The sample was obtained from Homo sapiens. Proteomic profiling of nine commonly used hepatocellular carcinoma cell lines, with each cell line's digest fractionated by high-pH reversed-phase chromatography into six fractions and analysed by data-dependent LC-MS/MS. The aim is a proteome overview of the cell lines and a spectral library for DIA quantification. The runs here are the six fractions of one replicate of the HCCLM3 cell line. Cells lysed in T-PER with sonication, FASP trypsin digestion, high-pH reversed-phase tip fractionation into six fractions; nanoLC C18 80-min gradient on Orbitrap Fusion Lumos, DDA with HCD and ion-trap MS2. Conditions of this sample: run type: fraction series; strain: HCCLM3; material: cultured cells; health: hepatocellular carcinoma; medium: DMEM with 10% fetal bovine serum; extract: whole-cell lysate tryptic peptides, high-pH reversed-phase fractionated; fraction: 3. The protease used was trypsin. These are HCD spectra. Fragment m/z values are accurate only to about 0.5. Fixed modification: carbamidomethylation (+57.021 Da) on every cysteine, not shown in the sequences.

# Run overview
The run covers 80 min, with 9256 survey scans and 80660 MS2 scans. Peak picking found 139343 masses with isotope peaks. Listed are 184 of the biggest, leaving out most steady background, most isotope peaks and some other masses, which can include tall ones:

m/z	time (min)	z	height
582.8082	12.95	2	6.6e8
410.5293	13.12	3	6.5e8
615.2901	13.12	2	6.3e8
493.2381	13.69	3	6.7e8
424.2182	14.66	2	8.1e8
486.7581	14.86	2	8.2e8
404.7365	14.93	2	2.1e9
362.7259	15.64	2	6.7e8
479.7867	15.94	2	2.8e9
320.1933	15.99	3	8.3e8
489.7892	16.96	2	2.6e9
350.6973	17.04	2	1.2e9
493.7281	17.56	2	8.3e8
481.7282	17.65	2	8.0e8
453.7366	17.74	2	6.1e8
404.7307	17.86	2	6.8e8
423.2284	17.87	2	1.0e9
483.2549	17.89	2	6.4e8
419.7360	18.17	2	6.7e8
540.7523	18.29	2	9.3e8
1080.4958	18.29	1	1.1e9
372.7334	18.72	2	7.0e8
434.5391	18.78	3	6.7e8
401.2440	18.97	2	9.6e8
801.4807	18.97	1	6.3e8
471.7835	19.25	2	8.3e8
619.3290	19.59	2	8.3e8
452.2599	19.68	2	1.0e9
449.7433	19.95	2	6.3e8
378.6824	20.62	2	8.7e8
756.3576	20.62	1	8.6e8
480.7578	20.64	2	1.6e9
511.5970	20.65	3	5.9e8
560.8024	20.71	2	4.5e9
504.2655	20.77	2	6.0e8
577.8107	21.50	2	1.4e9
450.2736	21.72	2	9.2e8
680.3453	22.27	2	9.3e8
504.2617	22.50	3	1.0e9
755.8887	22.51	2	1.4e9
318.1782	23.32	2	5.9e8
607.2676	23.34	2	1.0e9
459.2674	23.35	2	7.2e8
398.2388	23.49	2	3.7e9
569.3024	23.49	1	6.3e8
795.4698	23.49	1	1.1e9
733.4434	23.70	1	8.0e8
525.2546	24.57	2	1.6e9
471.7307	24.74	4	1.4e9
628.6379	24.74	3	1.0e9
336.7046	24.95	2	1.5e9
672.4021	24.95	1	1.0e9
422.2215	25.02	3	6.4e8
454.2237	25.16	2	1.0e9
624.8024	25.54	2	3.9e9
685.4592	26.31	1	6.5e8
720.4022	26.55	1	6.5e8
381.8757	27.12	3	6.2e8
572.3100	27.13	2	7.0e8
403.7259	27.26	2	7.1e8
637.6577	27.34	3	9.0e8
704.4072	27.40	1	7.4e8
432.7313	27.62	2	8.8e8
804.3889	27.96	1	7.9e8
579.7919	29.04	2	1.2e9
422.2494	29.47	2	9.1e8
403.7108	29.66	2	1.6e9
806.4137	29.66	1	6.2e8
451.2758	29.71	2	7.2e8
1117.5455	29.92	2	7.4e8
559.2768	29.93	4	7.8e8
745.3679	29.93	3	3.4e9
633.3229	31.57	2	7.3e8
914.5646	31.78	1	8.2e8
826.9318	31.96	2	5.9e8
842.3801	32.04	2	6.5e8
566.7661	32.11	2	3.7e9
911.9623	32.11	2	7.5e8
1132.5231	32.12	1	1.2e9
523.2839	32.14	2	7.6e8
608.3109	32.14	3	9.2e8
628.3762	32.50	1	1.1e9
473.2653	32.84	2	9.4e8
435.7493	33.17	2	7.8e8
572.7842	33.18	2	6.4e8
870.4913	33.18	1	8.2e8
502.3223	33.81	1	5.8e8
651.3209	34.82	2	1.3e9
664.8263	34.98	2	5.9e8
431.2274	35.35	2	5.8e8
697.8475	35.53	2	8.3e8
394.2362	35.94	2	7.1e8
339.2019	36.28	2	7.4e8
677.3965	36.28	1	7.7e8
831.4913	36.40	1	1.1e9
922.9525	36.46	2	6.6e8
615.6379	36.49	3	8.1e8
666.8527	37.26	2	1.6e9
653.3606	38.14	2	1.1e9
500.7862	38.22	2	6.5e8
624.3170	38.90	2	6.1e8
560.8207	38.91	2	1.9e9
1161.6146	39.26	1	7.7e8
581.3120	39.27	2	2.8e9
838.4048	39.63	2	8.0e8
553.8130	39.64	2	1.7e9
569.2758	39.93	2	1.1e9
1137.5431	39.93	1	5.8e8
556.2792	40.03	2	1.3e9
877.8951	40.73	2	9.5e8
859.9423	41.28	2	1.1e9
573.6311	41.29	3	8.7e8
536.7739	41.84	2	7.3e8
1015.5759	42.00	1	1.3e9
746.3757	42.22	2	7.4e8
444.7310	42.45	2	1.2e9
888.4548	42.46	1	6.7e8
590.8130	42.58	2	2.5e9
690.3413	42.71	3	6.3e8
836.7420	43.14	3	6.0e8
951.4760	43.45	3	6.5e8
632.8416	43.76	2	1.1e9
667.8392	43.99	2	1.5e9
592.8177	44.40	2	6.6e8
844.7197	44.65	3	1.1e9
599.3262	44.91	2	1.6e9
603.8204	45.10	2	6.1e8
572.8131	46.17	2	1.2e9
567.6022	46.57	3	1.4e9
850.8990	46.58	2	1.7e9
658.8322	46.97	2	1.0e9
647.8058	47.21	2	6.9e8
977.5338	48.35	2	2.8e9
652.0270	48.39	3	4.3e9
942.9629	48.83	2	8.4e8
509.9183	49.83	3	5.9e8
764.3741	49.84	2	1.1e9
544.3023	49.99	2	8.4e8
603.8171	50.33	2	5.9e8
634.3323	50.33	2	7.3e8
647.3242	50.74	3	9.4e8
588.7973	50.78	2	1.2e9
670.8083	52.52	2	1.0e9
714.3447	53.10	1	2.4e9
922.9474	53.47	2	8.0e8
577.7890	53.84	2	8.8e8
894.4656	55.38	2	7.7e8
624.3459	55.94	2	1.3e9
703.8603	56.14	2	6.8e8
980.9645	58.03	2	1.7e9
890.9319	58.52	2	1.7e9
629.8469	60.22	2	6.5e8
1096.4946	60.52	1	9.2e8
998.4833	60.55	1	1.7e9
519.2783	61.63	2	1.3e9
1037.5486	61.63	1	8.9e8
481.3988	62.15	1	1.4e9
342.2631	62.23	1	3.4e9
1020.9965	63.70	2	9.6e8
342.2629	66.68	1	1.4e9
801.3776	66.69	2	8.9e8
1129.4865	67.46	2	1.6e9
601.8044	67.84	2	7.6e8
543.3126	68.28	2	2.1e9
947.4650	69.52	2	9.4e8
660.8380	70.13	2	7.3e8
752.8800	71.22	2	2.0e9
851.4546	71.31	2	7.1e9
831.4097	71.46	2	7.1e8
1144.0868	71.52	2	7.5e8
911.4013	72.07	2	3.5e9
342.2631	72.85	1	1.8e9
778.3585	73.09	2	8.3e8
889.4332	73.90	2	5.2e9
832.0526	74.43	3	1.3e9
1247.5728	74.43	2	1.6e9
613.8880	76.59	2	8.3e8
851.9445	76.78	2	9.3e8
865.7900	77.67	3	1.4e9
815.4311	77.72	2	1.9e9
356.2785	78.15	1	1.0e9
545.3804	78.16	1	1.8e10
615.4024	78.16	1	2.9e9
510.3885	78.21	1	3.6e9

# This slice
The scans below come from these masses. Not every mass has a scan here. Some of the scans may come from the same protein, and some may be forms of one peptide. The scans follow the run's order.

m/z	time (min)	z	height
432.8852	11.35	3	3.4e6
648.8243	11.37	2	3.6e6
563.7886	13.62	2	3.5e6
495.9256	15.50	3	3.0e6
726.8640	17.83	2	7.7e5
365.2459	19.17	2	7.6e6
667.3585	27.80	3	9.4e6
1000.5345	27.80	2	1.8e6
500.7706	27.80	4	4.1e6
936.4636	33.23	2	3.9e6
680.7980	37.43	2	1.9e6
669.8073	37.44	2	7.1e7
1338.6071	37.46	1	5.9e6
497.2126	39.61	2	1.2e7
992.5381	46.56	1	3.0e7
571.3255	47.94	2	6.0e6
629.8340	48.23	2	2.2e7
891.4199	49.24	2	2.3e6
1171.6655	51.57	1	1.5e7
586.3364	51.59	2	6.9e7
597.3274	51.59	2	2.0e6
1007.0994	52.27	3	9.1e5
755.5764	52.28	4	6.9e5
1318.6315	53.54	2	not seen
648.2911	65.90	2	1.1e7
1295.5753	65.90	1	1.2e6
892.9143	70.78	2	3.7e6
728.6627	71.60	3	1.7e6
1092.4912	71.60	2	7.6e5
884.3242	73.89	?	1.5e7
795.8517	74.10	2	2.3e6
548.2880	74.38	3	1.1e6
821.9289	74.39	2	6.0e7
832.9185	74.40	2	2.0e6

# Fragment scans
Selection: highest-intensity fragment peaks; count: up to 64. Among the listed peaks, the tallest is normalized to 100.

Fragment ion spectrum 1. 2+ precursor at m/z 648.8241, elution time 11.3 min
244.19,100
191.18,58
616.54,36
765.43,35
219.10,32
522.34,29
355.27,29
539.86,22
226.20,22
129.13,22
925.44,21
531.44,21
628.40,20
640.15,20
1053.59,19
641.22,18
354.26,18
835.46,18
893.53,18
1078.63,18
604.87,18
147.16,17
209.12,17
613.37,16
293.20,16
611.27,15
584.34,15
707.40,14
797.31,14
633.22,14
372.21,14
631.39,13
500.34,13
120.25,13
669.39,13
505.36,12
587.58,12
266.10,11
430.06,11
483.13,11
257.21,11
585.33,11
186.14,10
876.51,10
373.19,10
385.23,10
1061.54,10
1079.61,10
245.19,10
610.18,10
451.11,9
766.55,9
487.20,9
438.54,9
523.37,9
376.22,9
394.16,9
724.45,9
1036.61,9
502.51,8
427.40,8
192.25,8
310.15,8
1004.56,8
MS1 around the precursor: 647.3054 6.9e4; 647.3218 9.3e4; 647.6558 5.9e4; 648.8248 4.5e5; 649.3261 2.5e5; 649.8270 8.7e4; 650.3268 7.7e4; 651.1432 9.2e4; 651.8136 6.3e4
Proposed peptide: AFGQQHQQQPK, 0.99
Peak identities: 244.19 [y2] | 191.18 [a2] | 765.43 [y6] | 219.10 [b2] | 355.27 [y3-NH3] | 539.86 [y9^2] | 226.20 [y2-H2O] | 129.13 [y1-H2O] | 925.44 [b8] | 628.40 [y5] | 640.15 [precursor-H2O^2] | 1053.59 [b9] | 354.26 [y3-H2O] | 893.53 [y7] | 1078.63 [y9] | 147.16 [y1] | 613.37 [y10^2] | 797.31 [b7] | 372.21 [y3] | 500.34 [y4] | 120.25 [immonium F] | 669.39 [b6] | 876.51 [y7-NH3] | 1061.54 [y9-NH3] | 1079.61 [y9 isotope] | 766.55 [y6 isotope] | 376.22 [a4] | 1004.56 [y8-NH3]

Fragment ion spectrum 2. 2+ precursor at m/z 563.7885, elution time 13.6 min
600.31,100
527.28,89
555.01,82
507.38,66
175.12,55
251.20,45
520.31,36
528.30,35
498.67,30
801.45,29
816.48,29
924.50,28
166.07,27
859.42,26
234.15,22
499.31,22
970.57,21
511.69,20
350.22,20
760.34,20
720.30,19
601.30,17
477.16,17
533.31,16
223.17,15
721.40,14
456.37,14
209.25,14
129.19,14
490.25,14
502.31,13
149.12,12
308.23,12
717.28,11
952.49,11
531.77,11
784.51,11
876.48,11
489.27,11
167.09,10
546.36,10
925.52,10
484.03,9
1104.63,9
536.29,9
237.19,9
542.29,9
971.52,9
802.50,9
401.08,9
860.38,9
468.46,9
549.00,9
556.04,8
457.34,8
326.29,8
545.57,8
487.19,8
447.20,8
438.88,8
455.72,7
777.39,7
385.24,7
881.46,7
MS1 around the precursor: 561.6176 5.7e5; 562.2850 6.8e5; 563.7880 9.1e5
Proposed peptide: IHVIDHSGAR plus a sodium ion in place of a proton (+21.982 Da), site not determined, 0.90
Peak identities: 600.31 [b5] | 527.28 [y5] | 555.01 [precursor-H2O^2] | 507.38 [y9^2] | 175.12 [y1] | 251.20 [b2] | 528.30 [y5 isotope] | 924.50 [a9] | 859.42 [y8-NH3] | 350.22 [b3] | 760.34 [y7-NH3] | 601.30 [b5 isotope] | 223.17 [a2] | 952.49 [b9] | 876.48 [y8] | 860.38 [y8-NH3 isotope] | 438.88 [y8^2] | 777.39 [y7] | 881.46 [b8]

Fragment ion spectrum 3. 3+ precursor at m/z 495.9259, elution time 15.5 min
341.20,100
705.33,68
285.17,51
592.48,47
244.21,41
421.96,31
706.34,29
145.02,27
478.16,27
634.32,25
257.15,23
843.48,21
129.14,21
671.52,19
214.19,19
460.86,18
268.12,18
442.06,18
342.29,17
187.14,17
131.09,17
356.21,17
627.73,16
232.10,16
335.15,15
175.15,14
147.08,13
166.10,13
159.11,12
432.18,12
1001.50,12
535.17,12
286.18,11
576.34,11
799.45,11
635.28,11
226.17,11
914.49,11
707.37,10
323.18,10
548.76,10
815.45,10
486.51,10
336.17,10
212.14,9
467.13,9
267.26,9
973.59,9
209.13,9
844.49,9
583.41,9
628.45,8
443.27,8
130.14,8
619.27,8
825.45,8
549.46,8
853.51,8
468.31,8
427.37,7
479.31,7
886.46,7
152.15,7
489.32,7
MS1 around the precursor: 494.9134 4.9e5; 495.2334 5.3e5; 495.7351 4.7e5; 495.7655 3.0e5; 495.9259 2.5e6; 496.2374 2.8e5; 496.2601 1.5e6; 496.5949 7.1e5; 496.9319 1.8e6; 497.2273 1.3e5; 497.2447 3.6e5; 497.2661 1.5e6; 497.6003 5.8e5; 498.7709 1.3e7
Proposed peptide: SGSASSRPGVSATPPK, 0.99
Peak identities: 341.20 [y3] | 285.17 [b4-H2O] | 592.48 [y12^2] | 244.21 [y2] | 145.02 [b2] | 257.15 [y5^2] | 671.52 [y14^2] | 627.73 [y13^2] | 232.10 [b3] | 147.08 [y1] | 226.17 [y2-H2O] | 323.18 [y3-H2O] | 548.76 [y11^2] | 973.59 [b11] | 853.51 [y9] | 427.37 [y9^2] | 886.46 [b10] | 152.15 [b4^2]

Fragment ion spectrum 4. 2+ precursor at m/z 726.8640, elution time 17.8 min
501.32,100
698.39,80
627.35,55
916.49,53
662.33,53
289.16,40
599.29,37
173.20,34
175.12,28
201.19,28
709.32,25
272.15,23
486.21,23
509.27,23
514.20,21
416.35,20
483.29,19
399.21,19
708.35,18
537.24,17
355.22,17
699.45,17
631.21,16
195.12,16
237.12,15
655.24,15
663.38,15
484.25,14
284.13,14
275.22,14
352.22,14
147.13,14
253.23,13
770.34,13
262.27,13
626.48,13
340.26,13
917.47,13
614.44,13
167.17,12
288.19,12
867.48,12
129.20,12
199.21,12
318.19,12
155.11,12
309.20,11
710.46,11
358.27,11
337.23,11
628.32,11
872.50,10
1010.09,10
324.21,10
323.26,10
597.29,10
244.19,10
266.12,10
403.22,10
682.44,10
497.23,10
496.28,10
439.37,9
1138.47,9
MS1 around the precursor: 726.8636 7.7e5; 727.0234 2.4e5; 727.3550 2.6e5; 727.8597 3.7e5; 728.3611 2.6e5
Proposed peptide: SLAAGHPGYISHDK, 0.99
Peak identities: 916.49 [y8] | 599.29 [y5] | 173.20 [a2] | 201.19 [b2] | 272.15 [b3] | 486.21 [y4] | 509.27 [a6] | 399.21 [y3] | 537.24 [b6] | 147.13 [y1] | 262.27 [y2] | 917.47 [y8 isotope] | 244.19 [a3]

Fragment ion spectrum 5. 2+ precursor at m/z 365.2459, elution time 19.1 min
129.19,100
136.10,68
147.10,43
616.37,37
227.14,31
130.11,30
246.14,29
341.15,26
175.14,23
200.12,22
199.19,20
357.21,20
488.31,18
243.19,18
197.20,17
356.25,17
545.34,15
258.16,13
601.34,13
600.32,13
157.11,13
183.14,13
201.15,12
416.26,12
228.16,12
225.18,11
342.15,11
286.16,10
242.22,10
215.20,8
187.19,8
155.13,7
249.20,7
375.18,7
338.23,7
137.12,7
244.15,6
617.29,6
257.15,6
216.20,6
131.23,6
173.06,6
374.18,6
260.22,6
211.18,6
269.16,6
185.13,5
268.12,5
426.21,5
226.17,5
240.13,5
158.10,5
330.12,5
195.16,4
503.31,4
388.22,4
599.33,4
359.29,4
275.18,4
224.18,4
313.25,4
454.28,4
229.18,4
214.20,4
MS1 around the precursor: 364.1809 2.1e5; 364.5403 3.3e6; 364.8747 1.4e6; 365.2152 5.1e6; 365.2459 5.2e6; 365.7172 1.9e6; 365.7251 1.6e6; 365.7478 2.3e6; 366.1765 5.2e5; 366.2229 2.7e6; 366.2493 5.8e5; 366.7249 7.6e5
Proposed peptide: IISGLVK, 0.95
Peak identities: 129.19 [y1-H2O] | 147.10 [y1] | 616.37 [y6] | 227.14 [b2] | 246.14 [y2] | 341.15 [y3-H2O] | 199.19 [a2] | 356.25 [precursor-H2O^2] | 416.26 [y4] | 286.16 [a3] | 617.29 [y6 isotope] | 503.31 [y5] | 599.33 [y6-NH3] | 359.29 [y3]

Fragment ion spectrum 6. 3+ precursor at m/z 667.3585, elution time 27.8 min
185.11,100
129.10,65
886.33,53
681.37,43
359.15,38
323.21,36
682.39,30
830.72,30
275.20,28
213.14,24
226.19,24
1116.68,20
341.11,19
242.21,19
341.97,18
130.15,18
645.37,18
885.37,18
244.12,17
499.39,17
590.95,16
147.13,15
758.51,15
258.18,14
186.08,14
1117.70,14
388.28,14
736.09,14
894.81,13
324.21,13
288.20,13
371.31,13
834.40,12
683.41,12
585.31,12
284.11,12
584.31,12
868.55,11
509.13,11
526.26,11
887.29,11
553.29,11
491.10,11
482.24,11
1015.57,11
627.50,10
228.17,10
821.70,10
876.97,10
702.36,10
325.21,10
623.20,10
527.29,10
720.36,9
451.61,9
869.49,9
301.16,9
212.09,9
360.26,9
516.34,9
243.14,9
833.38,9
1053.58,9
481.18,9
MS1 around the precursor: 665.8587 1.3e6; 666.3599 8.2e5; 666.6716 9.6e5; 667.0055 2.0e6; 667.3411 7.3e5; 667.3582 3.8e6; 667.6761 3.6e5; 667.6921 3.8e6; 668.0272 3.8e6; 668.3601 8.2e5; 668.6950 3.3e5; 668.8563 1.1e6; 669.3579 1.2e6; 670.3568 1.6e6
Proposed peptide: LVQGDQDKTEQLEQLKK, 0.99
Peak identities: 185.11 [a2] | 129.10 [y1-H2O] | 886.33 [y7] | 323.21 [b3-H2O or y5^2] | 830.72 [y14^2] | 275.20 [y2] | 213.14 [b2] | 1116.68 [y9] | 645.37 [y5] | 499.39 [y8-H2O^2 or y4-NH3] | 147.13 [y1] | 758.51 [y6] | 258.18 [y2-NH3] | 1117.70 [y9 isotope] | 388.28 [y3] | 868.55 [y7-H2O] | 887.29 [y7 isotope] | 1015.57 [y8] | 516.34 [y4]

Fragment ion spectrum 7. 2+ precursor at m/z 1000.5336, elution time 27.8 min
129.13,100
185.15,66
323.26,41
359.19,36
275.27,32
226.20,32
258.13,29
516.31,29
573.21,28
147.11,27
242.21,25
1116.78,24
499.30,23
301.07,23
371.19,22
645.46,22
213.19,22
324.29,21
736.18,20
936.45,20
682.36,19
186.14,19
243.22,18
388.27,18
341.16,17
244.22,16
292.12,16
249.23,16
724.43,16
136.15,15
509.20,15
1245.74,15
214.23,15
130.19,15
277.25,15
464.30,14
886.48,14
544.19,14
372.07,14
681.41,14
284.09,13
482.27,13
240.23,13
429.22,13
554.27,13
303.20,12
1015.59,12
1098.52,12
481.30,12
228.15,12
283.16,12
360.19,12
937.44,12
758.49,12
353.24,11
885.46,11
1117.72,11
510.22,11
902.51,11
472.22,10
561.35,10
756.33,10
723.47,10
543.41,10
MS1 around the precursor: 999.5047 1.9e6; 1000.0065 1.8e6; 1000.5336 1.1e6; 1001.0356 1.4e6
Same neutral mass as scan 6, at another charge and at about the same time. Recurring here: that scan's y2, y3, y4, y5, y6, y7, y8 and y9.
Proposed peptide: LVQGDQDKTEQLEQLKK, 0.99
Peak identities: 129.13 [y1-H2O] | 185.15 [a2] | 323.26 [b3-H2O] | 275.27 [y2] | 258.13 [y2-NH3] | 516.31 [y4] | 147.11 [y1] | 1116.78 [y9] | 499.30 [y4-NH3 or y8-H2O^2] | 371.19 [y3-NH3] | 645.46 [y5] | 213.19 [b2] | 388.27 [y3] | 341.16 [b3] | 886.48 [y7] | 1015.59 [y8] | 758.49 [y6] | 1117.72 [y9 isotope] | 756.33 [b7]

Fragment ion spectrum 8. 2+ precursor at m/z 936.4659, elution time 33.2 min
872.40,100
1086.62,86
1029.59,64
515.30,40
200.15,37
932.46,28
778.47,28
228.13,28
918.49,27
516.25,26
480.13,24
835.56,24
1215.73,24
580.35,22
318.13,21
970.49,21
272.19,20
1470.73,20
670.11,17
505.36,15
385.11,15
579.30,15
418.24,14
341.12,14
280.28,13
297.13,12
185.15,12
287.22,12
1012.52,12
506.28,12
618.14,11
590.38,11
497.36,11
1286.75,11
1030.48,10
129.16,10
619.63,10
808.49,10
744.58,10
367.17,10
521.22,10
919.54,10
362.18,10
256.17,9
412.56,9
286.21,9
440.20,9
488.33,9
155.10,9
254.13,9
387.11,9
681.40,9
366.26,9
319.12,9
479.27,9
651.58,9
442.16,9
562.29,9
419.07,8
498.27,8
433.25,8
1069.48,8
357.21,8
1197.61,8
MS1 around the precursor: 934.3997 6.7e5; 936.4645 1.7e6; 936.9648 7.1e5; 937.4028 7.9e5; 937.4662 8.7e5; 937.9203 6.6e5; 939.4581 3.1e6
Proposed peptide: NLSSPSAEGPPGPPSGPAPR, 0.99
Peak identities: 1086.62 [y12] | 1029.59 [y11] | 515.30 [y11^2] | 200.15 [a2] | 932.46 [y10] | 778.47 [y8] | 228.13 [b2] | 835.56 [y9] | 1215.73 [y13] | 272.19 [y2] | 1470.73 [y16] | 385.11 [b4-NH3] | 297.13 [b3-H2O] | 287.22 [a3] | 1012.52 [y11-NH3] | 497.36 [y5] | 1286.75 [y14] | 1030.48 [y11 isotope] | 440.20 [y4] | 254.13 [y2-H2O] | 681.40 [y7] | 479.27 [y5-H2O] | 1197.61 [y13-H2O]

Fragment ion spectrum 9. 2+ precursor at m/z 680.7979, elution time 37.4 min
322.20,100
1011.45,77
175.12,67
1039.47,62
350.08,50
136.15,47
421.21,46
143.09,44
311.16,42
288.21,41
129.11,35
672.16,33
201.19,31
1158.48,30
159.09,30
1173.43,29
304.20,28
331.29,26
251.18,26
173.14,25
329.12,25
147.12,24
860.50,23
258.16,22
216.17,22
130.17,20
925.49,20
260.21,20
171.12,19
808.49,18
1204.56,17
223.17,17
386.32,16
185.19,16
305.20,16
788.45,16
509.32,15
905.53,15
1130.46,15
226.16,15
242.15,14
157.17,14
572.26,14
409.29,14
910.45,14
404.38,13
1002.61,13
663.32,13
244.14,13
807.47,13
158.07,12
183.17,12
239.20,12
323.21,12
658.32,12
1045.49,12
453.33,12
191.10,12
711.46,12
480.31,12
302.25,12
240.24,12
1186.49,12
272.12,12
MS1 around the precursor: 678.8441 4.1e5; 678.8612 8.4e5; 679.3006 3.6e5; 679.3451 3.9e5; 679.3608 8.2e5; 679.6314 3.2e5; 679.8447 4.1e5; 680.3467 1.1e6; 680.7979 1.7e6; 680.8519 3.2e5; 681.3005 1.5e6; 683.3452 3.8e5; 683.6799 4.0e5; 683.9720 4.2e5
Proposed peptide: GISQEQMNEFR and a sodium ion in place of a proton (+21.982 Da), position not fixed by the fragments, 0.90
Peak identities: 322.20 [y2] | 175.12 [y1] | 1039.47 [b9] | 143.09 [a2] | 672.16 [precursor-H2O^2] | 1173.43 [y9-NH3] | 304.20 [y2-H2O] | 258.16 [b3] | 171.12 [b2] | 386.32 [b4] | 157.17 [y1-H2O] | 910.45 [b8] | 1186.49 [b10]

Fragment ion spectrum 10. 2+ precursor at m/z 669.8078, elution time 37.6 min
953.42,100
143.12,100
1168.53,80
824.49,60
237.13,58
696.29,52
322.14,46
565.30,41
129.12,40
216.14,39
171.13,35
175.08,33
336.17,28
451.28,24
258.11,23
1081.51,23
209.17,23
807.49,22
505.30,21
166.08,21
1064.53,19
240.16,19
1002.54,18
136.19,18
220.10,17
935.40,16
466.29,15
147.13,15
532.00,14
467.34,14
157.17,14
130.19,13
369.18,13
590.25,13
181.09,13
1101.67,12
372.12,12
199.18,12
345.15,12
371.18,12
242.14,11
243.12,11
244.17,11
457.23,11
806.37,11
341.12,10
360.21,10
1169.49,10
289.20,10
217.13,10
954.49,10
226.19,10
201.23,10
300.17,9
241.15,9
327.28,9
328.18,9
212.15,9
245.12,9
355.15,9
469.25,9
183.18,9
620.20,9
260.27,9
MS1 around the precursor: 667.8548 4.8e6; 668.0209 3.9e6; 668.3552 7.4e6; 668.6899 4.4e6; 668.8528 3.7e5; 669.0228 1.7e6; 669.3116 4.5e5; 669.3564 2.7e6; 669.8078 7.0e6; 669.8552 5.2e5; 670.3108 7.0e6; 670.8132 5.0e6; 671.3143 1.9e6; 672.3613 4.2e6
Against scan 9, this peptide measures about 21.98 Da lighter. Shared peaks include that scan's b2, b3, y1 and y2.
Proposed peptide: GISQEQMNEFR, 0.99
Peak identities: 953.42 [y7] | 143.12 [a2] | 1168.53 [y9] | 824.49 [y6] | 696.29 [y5] | 322.14 [y2] | 565.30 [y4] | 171.13 [b2] | 175.08 [y1] | 451.28 [y3] | 258.11 [b3] | 1081.51 [y8] | 240.16 [b3-H2O] | 935.40 [y7-H2O] | 157.17 [y1-H2O] | 369.18 [b4-NH3] | 806.37 [y6-H2O] | 1169.49 [y9 isotope] | 954.49 [y7 isotope]

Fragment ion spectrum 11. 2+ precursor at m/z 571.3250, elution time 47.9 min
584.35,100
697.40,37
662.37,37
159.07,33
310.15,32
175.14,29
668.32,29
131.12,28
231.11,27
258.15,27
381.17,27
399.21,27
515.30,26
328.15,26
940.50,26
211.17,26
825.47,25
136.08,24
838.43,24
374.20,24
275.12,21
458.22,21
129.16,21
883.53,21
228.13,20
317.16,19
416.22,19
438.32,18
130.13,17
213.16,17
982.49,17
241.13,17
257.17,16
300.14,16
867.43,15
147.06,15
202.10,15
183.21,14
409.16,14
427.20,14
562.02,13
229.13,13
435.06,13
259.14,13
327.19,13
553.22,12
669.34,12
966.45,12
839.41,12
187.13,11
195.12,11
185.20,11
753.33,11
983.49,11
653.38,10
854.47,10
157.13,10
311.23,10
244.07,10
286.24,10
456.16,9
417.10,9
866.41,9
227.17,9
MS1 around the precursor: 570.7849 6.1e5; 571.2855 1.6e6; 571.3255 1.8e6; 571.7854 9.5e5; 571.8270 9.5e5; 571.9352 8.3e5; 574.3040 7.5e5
Proposed peptide: EESVLPLVQK, 0.99
Peak identities: 584.35 [y5] | 697.40 [y6] | 231.11 [a2] | 258.15 [y2-NH3] | 328.15 [b3-H2O] | 374.20 [y3] | 275.12 [y2] | 883.53 [y8] | 241.13 [b2-H2O] | 257.17 [y2-H2O] | 867.43 [b8] | 147.06 [y1] | 427.20 [b4-H2O]

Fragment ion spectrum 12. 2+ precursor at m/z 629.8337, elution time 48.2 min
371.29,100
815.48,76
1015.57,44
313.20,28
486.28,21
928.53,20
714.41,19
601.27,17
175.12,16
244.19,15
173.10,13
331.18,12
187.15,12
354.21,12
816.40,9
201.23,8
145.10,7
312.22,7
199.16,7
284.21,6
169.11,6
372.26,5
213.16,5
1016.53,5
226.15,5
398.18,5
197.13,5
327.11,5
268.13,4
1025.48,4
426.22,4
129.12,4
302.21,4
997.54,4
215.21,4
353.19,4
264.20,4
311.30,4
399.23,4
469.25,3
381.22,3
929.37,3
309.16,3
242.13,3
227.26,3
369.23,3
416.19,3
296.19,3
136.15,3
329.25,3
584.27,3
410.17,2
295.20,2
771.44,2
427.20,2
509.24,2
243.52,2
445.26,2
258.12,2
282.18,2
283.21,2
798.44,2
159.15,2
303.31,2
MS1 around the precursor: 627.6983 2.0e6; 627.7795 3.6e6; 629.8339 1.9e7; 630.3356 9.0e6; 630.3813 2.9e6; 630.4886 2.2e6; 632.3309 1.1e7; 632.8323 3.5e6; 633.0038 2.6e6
Proposed peptide: SGVSITIDDPVR, 0.99
Peak identities: 371.29 [y3] | 815.48 [y7] | 1015.57 [y9] | 313.20 [b4-H2O] | 486.28 [y4] | 928.53 [y8] | 714.41 [y6] | 601.27 [y5] | 175.12 [y1] | 244.19 [b3] | 331.18 [b4] | 354.21 [y3-NH3] | 816.40 [y7 isotope] | 145.10 [b2] | 372.26 [y3 isotope] | 1016.53 [y9 isotope] | 226.15 [b3-H2O] | 426.22 [b5-H2O] | 997.54 [y9-H2O] | 469.25 [y4-NH3] | 929.37 [y8 isotope] | 416.19 [a5] | 584.27 [y5-NH3] | 798.44 [y7-NH3]

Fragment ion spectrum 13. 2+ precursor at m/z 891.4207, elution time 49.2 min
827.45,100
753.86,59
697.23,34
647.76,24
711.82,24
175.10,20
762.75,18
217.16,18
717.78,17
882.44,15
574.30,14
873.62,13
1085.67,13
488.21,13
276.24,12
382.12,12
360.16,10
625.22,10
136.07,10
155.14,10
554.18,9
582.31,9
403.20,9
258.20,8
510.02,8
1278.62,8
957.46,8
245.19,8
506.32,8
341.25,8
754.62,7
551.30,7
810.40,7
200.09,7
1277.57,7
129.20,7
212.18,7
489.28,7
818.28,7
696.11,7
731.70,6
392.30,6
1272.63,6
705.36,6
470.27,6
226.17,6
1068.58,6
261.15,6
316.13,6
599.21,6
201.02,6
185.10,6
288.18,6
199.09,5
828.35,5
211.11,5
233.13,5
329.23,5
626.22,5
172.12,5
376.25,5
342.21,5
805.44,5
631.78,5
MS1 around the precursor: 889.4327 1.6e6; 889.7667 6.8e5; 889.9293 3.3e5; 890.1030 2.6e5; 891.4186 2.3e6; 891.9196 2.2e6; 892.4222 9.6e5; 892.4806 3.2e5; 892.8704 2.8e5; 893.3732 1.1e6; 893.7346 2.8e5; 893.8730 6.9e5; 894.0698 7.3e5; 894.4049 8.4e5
Proposed peptide: MLDAEDIVGTARPDEK, carrying a sodium ion in place of a proton (+21.982 Da) at an undetermined site, 0.90
Peak identities: 753.86 [b14^2] | 697.23 [b6] | 217.16 [a2] | 882.44 [precursor-H2O^2] | 873.62 [y8] | 1085.67 [y10] | 488.21 [y4] | 276.24 [y2] | 382.12 [b3] | 554.18 [a5] | 582.31 [b5] | 258.20 [y2-H2O] | 245.19 [b2] | 810.40 [b7] | 1277.57 [b12-NH3] | 129.20 [y1-H2O] | 470.27 [y4-H2O] | 1068.58 [y10-NH3]

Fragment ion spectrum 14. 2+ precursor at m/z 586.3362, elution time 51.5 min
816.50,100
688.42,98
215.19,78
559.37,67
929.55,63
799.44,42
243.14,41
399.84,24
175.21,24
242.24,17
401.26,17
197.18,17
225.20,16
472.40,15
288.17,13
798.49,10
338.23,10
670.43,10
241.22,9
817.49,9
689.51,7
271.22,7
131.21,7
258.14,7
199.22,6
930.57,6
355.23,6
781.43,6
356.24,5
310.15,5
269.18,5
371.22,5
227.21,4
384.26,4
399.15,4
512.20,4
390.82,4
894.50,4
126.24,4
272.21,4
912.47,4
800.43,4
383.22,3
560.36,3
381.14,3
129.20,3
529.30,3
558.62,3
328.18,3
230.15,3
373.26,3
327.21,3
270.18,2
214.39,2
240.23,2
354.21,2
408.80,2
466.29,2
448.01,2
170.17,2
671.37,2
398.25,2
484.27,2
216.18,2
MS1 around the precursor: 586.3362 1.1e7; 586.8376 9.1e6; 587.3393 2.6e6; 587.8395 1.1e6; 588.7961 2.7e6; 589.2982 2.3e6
Proposed peptide: ELLQESALIR, 0.99
Peak identities: 816.50 [y7] | 688.42 [y6] | 215.19 [a2] | 559.37 [y5] | 929.55 [y8] | 799.44 [y7-NH3] | 243.14 [b2] | 399.84 [y7-H2O^2] | 175.21 [y1] | 401.26 [y3] | 225.20 [b2-H2O] | 472.40 [y4] | 288.17 [y2] | 798.49 [y7-H2O] | 338.23 [b3-H2O] | 670.43 [y6-H2O] | 817.49 [y7 isotope] | 689.51 [y6 isotope] | 930.57 [y8 isotope] | 356.24 [b3] | 384.26 [y3-NH3] | 800.43 [y7-NH3 isotope] | 560.36 [y5 isotope] | 328.18 [a3] | 408.80 [y7^2] | 466.29 [b4-H2O] | 484.27 [b4]

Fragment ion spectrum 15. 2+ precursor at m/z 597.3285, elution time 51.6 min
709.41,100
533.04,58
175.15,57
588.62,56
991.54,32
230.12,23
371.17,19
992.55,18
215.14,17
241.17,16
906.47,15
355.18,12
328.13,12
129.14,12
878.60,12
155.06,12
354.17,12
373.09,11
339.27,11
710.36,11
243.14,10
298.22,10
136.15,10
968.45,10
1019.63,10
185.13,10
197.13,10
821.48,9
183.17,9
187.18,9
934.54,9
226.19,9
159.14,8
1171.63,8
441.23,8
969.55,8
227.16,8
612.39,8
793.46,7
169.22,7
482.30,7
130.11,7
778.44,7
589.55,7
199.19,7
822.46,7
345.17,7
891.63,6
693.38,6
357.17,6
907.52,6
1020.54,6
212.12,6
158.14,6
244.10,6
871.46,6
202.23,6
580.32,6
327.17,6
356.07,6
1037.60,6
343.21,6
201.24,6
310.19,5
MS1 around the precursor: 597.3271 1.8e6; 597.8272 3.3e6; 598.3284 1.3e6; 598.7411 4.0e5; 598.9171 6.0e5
Relative to scan 14, this peptide measures about 21.98 Da heavier. Recurring here: that scan's b2 and y1. Shifted by that mass: that scan's y6 to 710.36.
Proposed peptide: ELLQESALIR with a sodium ion in place of a proton (+21.982 Da); the site is not settled, 0.70; GSAPTAARHGLR, 0.10
Peak identities, assuming the first: 533.04 [y9^2] | 175.15 [y1] | 588.62 [precursor-H2O^2] | 991.54 [a9] | 215.14 [a2] | 906.47 [b8] | 328.13 [a3] | 710.36 [y6] | 243.14 [b2] | 1019.63 [b9] | 821.48 [y7-NH3] | 934.54 [y8-NH3] | 793.46 [b7] | 693.38 [y6-NH3] | 907.52 [b8 isotope] | 1020.54 [b9 isotope] | 158.14 [y1-NH3]

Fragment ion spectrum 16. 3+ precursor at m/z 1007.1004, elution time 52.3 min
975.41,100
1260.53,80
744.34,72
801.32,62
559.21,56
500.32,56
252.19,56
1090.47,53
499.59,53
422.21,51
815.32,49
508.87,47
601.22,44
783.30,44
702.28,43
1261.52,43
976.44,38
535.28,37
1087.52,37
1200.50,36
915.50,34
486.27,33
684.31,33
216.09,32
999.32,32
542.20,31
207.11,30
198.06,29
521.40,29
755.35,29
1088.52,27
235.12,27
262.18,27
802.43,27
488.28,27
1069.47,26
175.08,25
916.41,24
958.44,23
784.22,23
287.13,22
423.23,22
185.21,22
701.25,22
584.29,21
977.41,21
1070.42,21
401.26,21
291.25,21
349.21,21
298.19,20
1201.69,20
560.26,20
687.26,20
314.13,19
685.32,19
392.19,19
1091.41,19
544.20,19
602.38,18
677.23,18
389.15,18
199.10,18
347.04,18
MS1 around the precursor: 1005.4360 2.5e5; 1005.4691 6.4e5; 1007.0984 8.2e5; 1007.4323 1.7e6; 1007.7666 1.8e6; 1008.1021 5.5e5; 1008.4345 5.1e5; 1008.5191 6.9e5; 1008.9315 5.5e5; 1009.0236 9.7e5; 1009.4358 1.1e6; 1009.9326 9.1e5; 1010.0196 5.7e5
Proposed peptide: HNSFDTVNTALVEDSEGLDCAGQHCSR, 0.99
Peak identities: 975.41 [y8] | 1260.53 [y11] | 744.34 [y6] | 801.32 [b7] | 559.21 [y4] | 252.19 [b2] | 1090.47 [y9] | 422.21 [y3] | 815.32 [y7] | 508.87 [b9^2] | 601.22 [b5] | 702.28 [b6] | 1261.52 [y11 isotope] | 976.44 [y8 isotope] | 1087.52 [b10] | 1200.50 [b11] | 915.50 [b8] | 486.27 [b4] | 684.31 [b6-H2O] | 1088.52 [b10 isotope] | 235.12 [b2-NH3] | 262.18 [y2] | 802.43 [b7 isotope] | 488.28 [y8^2] | 1069.47 [b10-H2O] | 175.08 [y1] | 916.41 [b8 isotope] | 584.29 [b5-NH3] | 401.26 [b7^2] | 1201.69 [b11 isotope] | 560.26 [y4 isotope] | 687.26 [y5] | 685.32 [b6-H2O isotope] | 1091.41 [y9 isotope] | 544.20 [b10^2] | 602.38 [b5 isotope]

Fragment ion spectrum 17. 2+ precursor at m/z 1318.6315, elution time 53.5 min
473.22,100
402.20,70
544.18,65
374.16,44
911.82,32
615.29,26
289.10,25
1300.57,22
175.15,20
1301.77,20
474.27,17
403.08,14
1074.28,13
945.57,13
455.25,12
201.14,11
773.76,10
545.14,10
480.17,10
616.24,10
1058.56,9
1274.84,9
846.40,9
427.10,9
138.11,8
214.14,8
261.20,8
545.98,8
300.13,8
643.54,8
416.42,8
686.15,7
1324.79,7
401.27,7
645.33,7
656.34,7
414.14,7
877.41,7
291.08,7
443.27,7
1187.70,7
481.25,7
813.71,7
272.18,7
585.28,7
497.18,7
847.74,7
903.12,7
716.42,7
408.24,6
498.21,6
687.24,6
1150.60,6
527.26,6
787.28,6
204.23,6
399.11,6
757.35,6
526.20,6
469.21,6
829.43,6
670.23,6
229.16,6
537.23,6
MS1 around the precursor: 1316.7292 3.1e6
Proposed peptide: [Acetyl]-MDLAAAAEPGAGSQHLEVRDEVAEK, 0.99
Peak identities: 473.22 [b4] | 402.20 [b3] | 544.18 [b5] | 374.16 [a3] | 911.82 [y17^2] | 615.29 [b6] | 289.10 [b2] | 474.27 [b4 isotope] | 403.08 [b3 isotope] | 945.57 [y8] | 455.25 [b4-H2O] | 545.14 [b5 isotope] | 616.24 [b6 isotope] | 846.40 [y7] | 261.20 [a2] | 1324.79 [y11] | 1187.70 [y10] | 527.26 [b5-NH3] | 787.28 [a8] | 526.20 [b5-H2O] | 829.43 [y7-NH3]

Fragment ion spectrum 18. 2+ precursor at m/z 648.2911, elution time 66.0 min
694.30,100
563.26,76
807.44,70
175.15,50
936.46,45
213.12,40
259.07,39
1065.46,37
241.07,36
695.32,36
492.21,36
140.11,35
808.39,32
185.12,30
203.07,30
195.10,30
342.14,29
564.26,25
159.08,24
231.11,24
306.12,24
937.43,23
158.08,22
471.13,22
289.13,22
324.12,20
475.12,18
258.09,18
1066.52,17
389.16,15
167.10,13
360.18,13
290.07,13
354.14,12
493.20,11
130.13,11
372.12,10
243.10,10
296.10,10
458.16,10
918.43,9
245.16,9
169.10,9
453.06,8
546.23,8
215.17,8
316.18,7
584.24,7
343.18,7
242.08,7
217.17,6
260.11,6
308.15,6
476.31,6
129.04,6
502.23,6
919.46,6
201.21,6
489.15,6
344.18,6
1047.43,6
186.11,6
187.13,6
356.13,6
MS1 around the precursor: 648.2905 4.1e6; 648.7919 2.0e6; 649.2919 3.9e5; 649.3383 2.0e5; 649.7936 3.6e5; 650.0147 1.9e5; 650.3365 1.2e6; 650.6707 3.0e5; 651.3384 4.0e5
Proposed peptide: ETEELMAWMR, 0.99
Peak identities: 694.30 [y5] | 563.26 [y4] | 807.44 [y6] | 175.15 [y1] | 936.46 [y7] | 213.12 [b2-H2O] | 1065.46 [y8] | 695.32 [y5 isotope] | 492.21 [y3] | 808.39 [y6 isotope] | 203.07 [a2] | 342.14 [b3-H2O] | 564.26 [y4 isotope] | 159.08 [immonium W] | 231.11 [b2] | 306.12 [y2] | 937.43 [y7 isotope] | 158.08 [y1-NH3] | 471.13 [b4-H2O] | 289.13 [y2-NH3] | 475.12 [y3-NH3] | 1066.52 [y8 isotope] | 360.18 [b3] | 493.20 [y3 isotope] | 918.43 [y7-H2O] | 546.23 [y4-NH3] | 584.24 [b5-H2O] | 476.31 [y3-NH3 isotope] | 489.15 [b4] | 1047.43 [y8-H2O]

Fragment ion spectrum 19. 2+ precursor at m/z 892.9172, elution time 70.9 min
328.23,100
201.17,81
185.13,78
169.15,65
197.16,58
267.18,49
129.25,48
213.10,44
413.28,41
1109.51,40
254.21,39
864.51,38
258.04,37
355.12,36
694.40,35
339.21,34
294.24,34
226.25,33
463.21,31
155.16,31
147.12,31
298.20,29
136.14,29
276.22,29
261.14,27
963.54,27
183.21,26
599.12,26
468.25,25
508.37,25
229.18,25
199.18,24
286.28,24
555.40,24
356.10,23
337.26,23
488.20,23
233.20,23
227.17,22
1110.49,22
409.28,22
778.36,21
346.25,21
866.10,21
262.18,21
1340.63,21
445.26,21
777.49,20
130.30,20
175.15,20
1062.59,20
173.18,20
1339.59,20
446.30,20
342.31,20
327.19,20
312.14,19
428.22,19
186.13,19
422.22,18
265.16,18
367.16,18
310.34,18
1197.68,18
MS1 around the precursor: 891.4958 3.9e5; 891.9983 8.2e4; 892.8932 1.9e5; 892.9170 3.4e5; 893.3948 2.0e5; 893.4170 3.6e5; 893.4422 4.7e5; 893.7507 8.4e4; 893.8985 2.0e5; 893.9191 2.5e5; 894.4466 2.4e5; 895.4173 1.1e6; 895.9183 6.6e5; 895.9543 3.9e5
Proposed peptide: DDPLTNLNTAFDVAEK plus a sodium ion in place of a proton (+21.982 Da), site not determined, 0.40
Peak identities: 328.23 [b3] | 129.25 [y1-H2O] | 213.10 [b2-H2O] | 413.28 [a4] | 147.12 [y1] | 276.22 [y2] | 1340.63 [b12 isotope] | 1339.59 [b12] | 428.22 [y4-H2O] | 310.34 [b3-H2O]

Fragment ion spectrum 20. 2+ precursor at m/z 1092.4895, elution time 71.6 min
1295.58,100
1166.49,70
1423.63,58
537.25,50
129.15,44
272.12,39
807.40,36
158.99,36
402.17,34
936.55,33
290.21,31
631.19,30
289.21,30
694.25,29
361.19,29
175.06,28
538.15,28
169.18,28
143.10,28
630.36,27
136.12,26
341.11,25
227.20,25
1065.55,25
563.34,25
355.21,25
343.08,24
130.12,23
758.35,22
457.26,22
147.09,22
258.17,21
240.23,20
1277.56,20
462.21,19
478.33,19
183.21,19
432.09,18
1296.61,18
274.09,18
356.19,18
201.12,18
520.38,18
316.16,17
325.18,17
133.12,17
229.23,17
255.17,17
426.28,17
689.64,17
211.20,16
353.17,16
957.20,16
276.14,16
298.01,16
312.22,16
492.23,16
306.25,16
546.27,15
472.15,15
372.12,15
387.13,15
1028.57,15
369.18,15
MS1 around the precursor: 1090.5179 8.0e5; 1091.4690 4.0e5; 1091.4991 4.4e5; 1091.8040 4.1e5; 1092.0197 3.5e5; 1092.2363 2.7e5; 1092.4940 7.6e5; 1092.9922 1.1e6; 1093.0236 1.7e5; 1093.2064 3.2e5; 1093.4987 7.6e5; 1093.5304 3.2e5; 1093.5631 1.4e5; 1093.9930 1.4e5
Compared with scan 18, this peptide measures about 888.40 Da heavier. Shared peaks include scan 18's y1, y2, y3, y4, y5, y6, y7 and y8.
Proposed peptide: AAECLSEKETEELMAWMR, 0.99
Peak identities: 1295.58 [y10] | 1166.49 [y9] | 1423.63 [y11] | 272.12 [b3] | 807.40 [y6] | 158.99 [immonium W] | 936.55 [y7] | 289.21 [y2-NH3] | 694.25 [y5] | 175.06 [y1] | 143.10 [b2] | 1065.55 [y8] | 563.34 [y4] | 1277.56 [y10-H2O] | 432.09 [b4] | 1296.61 [y10 isotope] | 957.20 [y15^2] | 492.23 [y3] | 306.25 [y2] | 546.27 [y4-NH3]

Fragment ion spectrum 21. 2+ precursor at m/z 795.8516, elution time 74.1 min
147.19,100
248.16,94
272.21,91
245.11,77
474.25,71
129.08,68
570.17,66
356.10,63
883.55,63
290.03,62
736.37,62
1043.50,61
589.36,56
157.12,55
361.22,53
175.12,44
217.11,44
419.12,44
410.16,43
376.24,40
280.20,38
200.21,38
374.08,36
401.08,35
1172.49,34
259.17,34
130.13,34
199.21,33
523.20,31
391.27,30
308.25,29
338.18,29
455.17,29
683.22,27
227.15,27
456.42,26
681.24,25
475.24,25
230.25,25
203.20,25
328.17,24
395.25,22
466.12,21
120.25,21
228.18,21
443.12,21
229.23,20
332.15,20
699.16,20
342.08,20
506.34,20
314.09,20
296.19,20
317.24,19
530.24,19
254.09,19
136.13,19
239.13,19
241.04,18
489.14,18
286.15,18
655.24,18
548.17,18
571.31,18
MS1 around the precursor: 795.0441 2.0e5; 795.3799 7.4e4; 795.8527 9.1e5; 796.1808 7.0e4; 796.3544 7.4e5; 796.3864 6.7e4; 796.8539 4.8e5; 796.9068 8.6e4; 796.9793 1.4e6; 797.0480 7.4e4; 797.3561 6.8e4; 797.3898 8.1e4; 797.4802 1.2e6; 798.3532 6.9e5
Proposed peptide: SSDEECFFDLLTK, 0.99
Peak identities: 147.19 [y1] | 248.16 [y2] | 474.25 [y4] | 129.08 [y1-H2O] | 883.55 [y7] | 290.03 [b3] | 736.37 [y6] | 1043.50 [y8] | 589.36 [y5] | 157.12 [b2-H2O] | 361.22 [y3] | 175.12 [b2] | 419.12 [b4] | 401.08 [b4-H2O] | 1172.49 [y9] | 475.24 [y4 isotope] | 530.24 [b5-H2O] | 548.17 [b5]

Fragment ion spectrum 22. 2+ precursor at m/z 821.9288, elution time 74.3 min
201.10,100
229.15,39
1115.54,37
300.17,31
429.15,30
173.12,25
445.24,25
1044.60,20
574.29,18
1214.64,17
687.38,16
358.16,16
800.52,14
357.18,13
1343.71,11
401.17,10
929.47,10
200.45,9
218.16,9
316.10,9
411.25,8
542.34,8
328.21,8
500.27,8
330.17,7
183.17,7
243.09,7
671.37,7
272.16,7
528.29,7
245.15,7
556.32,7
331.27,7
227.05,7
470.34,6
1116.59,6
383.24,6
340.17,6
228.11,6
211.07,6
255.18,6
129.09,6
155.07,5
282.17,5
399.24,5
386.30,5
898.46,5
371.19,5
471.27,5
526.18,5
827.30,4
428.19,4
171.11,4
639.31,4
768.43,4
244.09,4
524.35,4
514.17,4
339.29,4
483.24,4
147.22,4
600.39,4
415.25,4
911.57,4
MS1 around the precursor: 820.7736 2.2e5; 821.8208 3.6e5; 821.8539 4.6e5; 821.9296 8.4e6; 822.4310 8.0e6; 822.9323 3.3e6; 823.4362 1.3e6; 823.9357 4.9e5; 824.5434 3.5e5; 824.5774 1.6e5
Proposed peptide: AEVEVADELLENLAK, 0.99
Peak identities: 201.10 [b2] | 1115.54 [y10] | 300.17 [b3] | 429.15 [b4] | 173.12 [a2] | 445.24 [y4] | 1044.60 [y9] | 574.29 [y5] | 1214.64 [y11] | 687.38 [y6] | 800.52 [y7] | 1343.71 [y12] | 401.17 [a4] | 929.47 [y8] | 218.16 [y2] | 411.25 [b4-H2O] | 500.27 [a5] | 183.17 [b2-H2O] | 272.16 [a3] | 528.29 [b5] | 556.32 [y5-H2O] | 331.27 [y3] | 1116.59 [y10 isotope] | 129.09 [y1-H2O] | 282.17 [b3-H2O] | 428.19 [y4-NH3] | 147.22 [y1] | 911.57 [y8-H2O]

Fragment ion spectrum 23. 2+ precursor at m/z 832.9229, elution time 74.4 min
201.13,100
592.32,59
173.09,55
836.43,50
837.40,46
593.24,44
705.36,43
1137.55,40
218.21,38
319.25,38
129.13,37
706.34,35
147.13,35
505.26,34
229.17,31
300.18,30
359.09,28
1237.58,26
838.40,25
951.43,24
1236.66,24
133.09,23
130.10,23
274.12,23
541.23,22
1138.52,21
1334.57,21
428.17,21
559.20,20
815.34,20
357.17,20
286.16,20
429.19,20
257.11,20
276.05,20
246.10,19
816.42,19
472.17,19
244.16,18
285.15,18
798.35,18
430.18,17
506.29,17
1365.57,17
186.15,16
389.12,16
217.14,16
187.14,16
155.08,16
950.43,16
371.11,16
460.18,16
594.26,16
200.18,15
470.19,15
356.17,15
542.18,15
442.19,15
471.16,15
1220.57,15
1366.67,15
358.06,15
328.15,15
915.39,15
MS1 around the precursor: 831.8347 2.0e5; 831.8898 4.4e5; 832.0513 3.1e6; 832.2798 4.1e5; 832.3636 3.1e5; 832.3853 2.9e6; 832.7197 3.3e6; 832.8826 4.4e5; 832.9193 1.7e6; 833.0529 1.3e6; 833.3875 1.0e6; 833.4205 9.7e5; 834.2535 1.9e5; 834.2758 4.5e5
Compared with scan 22, this peptide measures about 21.99 Da heavier. Recurring here: scan 22's b2, b3, b4, y1 and y2. Moved by the same mass: scan 22's y8 to 951.43, y10 to 1137.55, y11 to 1236.66, y12 to 1365.57.
Proposed peptide: AEVEVADELLENLAK with a sodium ion in place of a proton (+21.982 Da); the site is not settled, 0.90
Peak identities: 201.13 [b2] | 173.09 [a2] | 1137.55 [y10] | 218.21 [y2] | 129.13 [y1-H2O] | 147.13 [y1] | 300.18 [b3] | 951.43 [y8] | 1236.66 [y11] | 1138.52 [y10 isotope] | 1334.57 [b12] | 428.17 [y4-NH3] | 429.19 [b4] | 1365.57 [y12] | 950.43 [a9] | 200.18 [y2-H2O] | 1220.57 [b11] | 1366.67 [y12 isotope]

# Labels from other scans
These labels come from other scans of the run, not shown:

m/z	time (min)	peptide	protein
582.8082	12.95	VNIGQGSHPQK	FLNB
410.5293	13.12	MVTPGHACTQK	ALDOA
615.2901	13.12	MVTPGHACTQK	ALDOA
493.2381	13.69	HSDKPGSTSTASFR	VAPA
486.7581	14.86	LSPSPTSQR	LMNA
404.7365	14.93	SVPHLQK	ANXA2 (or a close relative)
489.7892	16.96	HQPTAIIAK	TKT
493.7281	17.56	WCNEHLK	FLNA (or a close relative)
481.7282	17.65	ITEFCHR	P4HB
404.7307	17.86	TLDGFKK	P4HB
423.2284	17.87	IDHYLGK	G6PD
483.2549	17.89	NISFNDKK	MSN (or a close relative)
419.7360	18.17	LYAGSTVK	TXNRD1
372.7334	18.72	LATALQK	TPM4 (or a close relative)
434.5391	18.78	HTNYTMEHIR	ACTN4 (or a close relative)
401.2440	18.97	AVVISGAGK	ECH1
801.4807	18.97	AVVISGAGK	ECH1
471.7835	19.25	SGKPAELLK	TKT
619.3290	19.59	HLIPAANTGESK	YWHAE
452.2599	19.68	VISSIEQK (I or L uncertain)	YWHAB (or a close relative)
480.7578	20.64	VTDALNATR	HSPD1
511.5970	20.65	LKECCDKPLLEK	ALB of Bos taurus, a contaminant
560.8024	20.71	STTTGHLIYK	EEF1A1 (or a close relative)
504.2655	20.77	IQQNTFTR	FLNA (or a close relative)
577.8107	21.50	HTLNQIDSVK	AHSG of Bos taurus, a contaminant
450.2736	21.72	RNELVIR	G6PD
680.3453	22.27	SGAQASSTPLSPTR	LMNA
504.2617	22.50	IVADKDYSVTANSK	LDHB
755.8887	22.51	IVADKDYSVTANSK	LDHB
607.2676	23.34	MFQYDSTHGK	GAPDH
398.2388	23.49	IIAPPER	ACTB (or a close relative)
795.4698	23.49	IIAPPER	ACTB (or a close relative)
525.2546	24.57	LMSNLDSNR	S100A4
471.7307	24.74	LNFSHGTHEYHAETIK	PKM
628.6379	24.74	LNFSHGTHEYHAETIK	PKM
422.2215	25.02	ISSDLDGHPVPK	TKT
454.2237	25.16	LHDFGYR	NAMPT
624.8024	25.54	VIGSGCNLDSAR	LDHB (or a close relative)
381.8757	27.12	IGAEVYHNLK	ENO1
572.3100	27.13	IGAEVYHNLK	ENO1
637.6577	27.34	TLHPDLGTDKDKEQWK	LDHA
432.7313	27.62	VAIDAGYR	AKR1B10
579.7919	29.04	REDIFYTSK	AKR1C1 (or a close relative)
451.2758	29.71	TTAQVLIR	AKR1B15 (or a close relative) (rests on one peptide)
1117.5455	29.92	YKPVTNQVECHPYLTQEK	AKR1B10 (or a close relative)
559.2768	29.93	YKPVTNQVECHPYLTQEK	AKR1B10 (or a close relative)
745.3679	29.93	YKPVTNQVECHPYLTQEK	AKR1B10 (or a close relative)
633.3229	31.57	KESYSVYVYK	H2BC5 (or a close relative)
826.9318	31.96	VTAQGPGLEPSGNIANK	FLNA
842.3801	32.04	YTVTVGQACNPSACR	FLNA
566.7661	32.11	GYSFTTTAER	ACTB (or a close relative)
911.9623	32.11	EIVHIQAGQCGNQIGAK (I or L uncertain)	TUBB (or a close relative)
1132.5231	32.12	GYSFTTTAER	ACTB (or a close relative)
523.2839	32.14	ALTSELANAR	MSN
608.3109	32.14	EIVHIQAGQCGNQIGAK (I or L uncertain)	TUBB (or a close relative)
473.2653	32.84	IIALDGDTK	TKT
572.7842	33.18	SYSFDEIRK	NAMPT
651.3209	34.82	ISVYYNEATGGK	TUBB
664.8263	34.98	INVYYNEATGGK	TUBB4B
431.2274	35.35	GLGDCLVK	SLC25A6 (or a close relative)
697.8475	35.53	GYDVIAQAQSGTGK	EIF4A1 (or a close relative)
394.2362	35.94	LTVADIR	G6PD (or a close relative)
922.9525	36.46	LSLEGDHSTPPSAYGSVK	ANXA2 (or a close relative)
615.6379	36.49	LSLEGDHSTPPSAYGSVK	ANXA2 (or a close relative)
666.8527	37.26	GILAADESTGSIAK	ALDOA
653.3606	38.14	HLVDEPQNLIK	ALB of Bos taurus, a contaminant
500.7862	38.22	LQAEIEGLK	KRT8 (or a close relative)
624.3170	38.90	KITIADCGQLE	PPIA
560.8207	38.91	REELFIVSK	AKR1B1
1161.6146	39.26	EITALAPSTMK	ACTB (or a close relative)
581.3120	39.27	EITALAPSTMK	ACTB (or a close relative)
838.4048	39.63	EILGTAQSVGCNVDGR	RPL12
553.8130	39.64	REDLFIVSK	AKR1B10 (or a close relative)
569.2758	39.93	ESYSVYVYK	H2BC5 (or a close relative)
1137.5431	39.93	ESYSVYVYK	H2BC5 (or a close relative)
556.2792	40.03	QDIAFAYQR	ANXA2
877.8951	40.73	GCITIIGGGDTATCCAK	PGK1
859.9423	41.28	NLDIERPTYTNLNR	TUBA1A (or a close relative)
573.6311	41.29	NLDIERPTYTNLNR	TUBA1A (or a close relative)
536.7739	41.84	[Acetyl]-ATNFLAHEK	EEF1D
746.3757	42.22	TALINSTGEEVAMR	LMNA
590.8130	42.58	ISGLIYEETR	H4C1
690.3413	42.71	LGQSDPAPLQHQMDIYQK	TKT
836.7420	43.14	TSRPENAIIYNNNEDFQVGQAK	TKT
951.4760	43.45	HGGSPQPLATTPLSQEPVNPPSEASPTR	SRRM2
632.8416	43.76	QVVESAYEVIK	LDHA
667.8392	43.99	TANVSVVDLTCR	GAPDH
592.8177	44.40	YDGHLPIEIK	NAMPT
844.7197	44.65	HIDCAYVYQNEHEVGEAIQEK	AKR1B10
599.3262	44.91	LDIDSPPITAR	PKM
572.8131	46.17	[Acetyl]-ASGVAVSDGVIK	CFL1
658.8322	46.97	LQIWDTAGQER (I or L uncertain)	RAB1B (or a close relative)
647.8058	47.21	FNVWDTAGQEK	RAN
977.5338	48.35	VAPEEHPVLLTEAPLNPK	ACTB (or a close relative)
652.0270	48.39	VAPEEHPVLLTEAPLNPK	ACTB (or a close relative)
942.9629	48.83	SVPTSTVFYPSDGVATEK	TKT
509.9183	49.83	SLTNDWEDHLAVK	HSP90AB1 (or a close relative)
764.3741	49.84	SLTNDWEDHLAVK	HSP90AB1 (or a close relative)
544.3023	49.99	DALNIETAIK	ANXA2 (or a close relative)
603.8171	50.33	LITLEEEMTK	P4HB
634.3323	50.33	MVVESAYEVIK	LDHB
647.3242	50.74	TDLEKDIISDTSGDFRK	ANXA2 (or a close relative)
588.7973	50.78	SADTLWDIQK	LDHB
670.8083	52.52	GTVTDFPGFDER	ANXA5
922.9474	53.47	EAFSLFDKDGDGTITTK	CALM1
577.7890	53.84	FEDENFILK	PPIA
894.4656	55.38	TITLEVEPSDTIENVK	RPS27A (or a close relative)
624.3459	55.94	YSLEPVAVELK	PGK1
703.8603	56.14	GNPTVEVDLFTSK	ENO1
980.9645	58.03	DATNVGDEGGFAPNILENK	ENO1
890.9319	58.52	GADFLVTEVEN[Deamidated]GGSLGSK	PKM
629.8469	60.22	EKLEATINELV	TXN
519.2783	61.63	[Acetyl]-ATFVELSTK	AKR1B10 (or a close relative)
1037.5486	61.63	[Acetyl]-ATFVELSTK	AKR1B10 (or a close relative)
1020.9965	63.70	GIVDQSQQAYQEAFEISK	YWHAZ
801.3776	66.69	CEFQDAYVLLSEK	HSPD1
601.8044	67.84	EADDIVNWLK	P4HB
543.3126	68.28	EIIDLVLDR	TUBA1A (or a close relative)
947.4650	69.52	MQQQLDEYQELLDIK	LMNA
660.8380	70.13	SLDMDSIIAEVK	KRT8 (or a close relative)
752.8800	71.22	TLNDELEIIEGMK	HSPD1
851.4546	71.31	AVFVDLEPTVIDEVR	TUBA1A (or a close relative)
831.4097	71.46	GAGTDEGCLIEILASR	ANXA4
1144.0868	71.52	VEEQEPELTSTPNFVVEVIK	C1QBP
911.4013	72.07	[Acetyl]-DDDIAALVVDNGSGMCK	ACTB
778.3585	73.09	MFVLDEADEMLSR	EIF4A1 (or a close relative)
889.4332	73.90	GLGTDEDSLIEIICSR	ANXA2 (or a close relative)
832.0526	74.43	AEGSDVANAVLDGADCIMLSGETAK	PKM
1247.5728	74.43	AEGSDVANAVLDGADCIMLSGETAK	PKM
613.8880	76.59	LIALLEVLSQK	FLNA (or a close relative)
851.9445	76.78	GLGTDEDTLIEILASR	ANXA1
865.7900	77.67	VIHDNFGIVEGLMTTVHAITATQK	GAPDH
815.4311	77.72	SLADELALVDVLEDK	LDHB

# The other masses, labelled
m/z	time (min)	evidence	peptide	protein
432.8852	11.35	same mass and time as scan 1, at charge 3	AFGQQHQQQPK	YLPM1
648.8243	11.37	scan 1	AFGQQHQQQPK	YLPM1
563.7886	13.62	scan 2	IHVIDHSGAR plus a sodium ion in place of a proton (+21.982 Da), site not determined	TBCB
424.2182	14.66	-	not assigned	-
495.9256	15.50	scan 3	SGSASSRPGVSATPPK	MAP1S
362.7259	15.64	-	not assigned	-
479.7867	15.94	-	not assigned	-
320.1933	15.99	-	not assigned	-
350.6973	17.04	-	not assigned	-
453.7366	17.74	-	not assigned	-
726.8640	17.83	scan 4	SLAAGHPGYISHDK	FLCN
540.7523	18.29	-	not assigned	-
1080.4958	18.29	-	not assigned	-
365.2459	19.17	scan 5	IISGLVK	FMO5
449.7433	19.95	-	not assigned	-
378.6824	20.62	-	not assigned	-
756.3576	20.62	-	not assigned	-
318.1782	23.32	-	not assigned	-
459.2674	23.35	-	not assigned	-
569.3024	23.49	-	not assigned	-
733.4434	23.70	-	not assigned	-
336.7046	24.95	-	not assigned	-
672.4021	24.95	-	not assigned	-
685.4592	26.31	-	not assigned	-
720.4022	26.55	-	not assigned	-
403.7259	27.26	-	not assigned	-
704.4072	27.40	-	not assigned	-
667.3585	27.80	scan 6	LVQGDQDKTEQLEQLKK	CALCOCO2
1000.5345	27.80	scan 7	LVQGDQDKTEQLEQLKK	CALCOCO2
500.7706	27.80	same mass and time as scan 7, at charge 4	LVQGDQDKTEQLEQLKK	CALCOCO2
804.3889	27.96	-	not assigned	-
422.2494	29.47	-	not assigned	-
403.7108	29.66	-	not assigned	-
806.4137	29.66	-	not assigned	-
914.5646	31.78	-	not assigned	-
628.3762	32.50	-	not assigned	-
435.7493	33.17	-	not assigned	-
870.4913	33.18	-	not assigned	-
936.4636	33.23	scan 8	NLSSPSAEGPPGPPSGPAPR	TOM1
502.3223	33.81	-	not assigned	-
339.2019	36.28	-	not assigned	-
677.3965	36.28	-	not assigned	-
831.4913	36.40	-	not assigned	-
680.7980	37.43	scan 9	GISQEQMNEFR plus a sodium ion in place of a proton (+21.982 Da), site not determined	ACTN1
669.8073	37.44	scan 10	GISQEQMNEFR	ACTN1
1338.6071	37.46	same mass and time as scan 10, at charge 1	GISQEQMNEFR	ACTN1
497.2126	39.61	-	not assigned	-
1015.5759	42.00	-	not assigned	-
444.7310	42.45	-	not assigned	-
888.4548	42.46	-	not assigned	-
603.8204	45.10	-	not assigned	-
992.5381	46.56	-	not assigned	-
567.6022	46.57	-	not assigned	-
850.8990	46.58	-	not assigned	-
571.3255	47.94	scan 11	EESVLPLVQK	ACIN1
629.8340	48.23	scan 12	SGVSITIDDPVR	ACIN1
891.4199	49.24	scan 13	MLDAEDIVGTARPDEK with a sodium ion in place of a proton (+21.982 Da); the site is not settled	ACTN1
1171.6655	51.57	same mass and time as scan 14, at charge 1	ELLQESALIR	TRAP1
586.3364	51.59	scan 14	ELLQESALIR	TRAP1
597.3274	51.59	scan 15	ELLQESALIR and a sodium ion in place of a proton (+21.982 Da), position not fixed by the fragments (uncertain)	TRAP1, if the peptide is right
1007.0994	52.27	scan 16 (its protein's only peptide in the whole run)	HNSFDTVNTALVEDSEGLDCAGQHCSR	ABTB3 (rests on one peptide)
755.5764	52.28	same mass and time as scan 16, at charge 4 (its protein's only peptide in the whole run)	HNSFDTVNTALVEDSEGLDCAGQHCSR	ABTB3 (rests on one peptide)
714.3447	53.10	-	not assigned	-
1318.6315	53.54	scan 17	[Acetyl]-MDLAAAAEPGAGSQHLEVRDEVAEK	MCM6
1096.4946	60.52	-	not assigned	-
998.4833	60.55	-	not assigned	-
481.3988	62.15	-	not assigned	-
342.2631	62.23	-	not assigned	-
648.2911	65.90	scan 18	ETEELMAWMR	TRAP1
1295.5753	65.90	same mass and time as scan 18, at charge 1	ETEELMAWMR	TRAP1
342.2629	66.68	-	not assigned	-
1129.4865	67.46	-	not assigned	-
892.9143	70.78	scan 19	DDPLTNLNTAFDVAEK + a sodium ion in place of a proton (+21.982 Da) (site open) (only a guess)	ACTN1, if the peptide is right
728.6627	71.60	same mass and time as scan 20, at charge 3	AAECLSEKETEELMAWMR	TRAP1
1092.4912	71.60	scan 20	AAECLSEKETEELMAWMR	TRAP1
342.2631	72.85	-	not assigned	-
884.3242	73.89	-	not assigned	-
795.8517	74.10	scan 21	SSDEECFFDLLTK	GPSM1
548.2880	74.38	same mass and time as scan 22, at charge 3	AEVEVADELLENLAK	GET4
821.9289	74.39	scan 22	AEVEVADELLENLAK	GET4
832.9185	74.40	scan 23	AEVEVADELLENLAK, carrying a sodium ion in place of a proton (+21.982 Da) at an undetermined site	GET4
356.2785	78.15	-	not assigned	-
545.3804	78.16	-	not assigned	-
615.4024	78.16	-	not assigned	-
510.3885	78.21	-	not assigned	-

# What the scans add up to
- Scans 9, 10 and 13: 2 peptides of Alpha-actinin-1 (ACTN1, P12814). These scans cover residues 221-236 and 742-752 of its 892 residues. Scan 19 may belong here too.
- Scans 11 and 12: 2 peptides of Apoptotic chromatin condensation inducer in the nucleus (ACIN1, Q9UKV3). These scans cover residues 497-506 and 987-998 of its 1341 residues.
- Scans 14, 18 and 20: 3 peptides of Heat shock protein 75 kDa, mitochondrial (TRAP1, Q12931). These scans cover residues 403-412 and 570-587 of its 704 residues. Scan 15 may belong here too.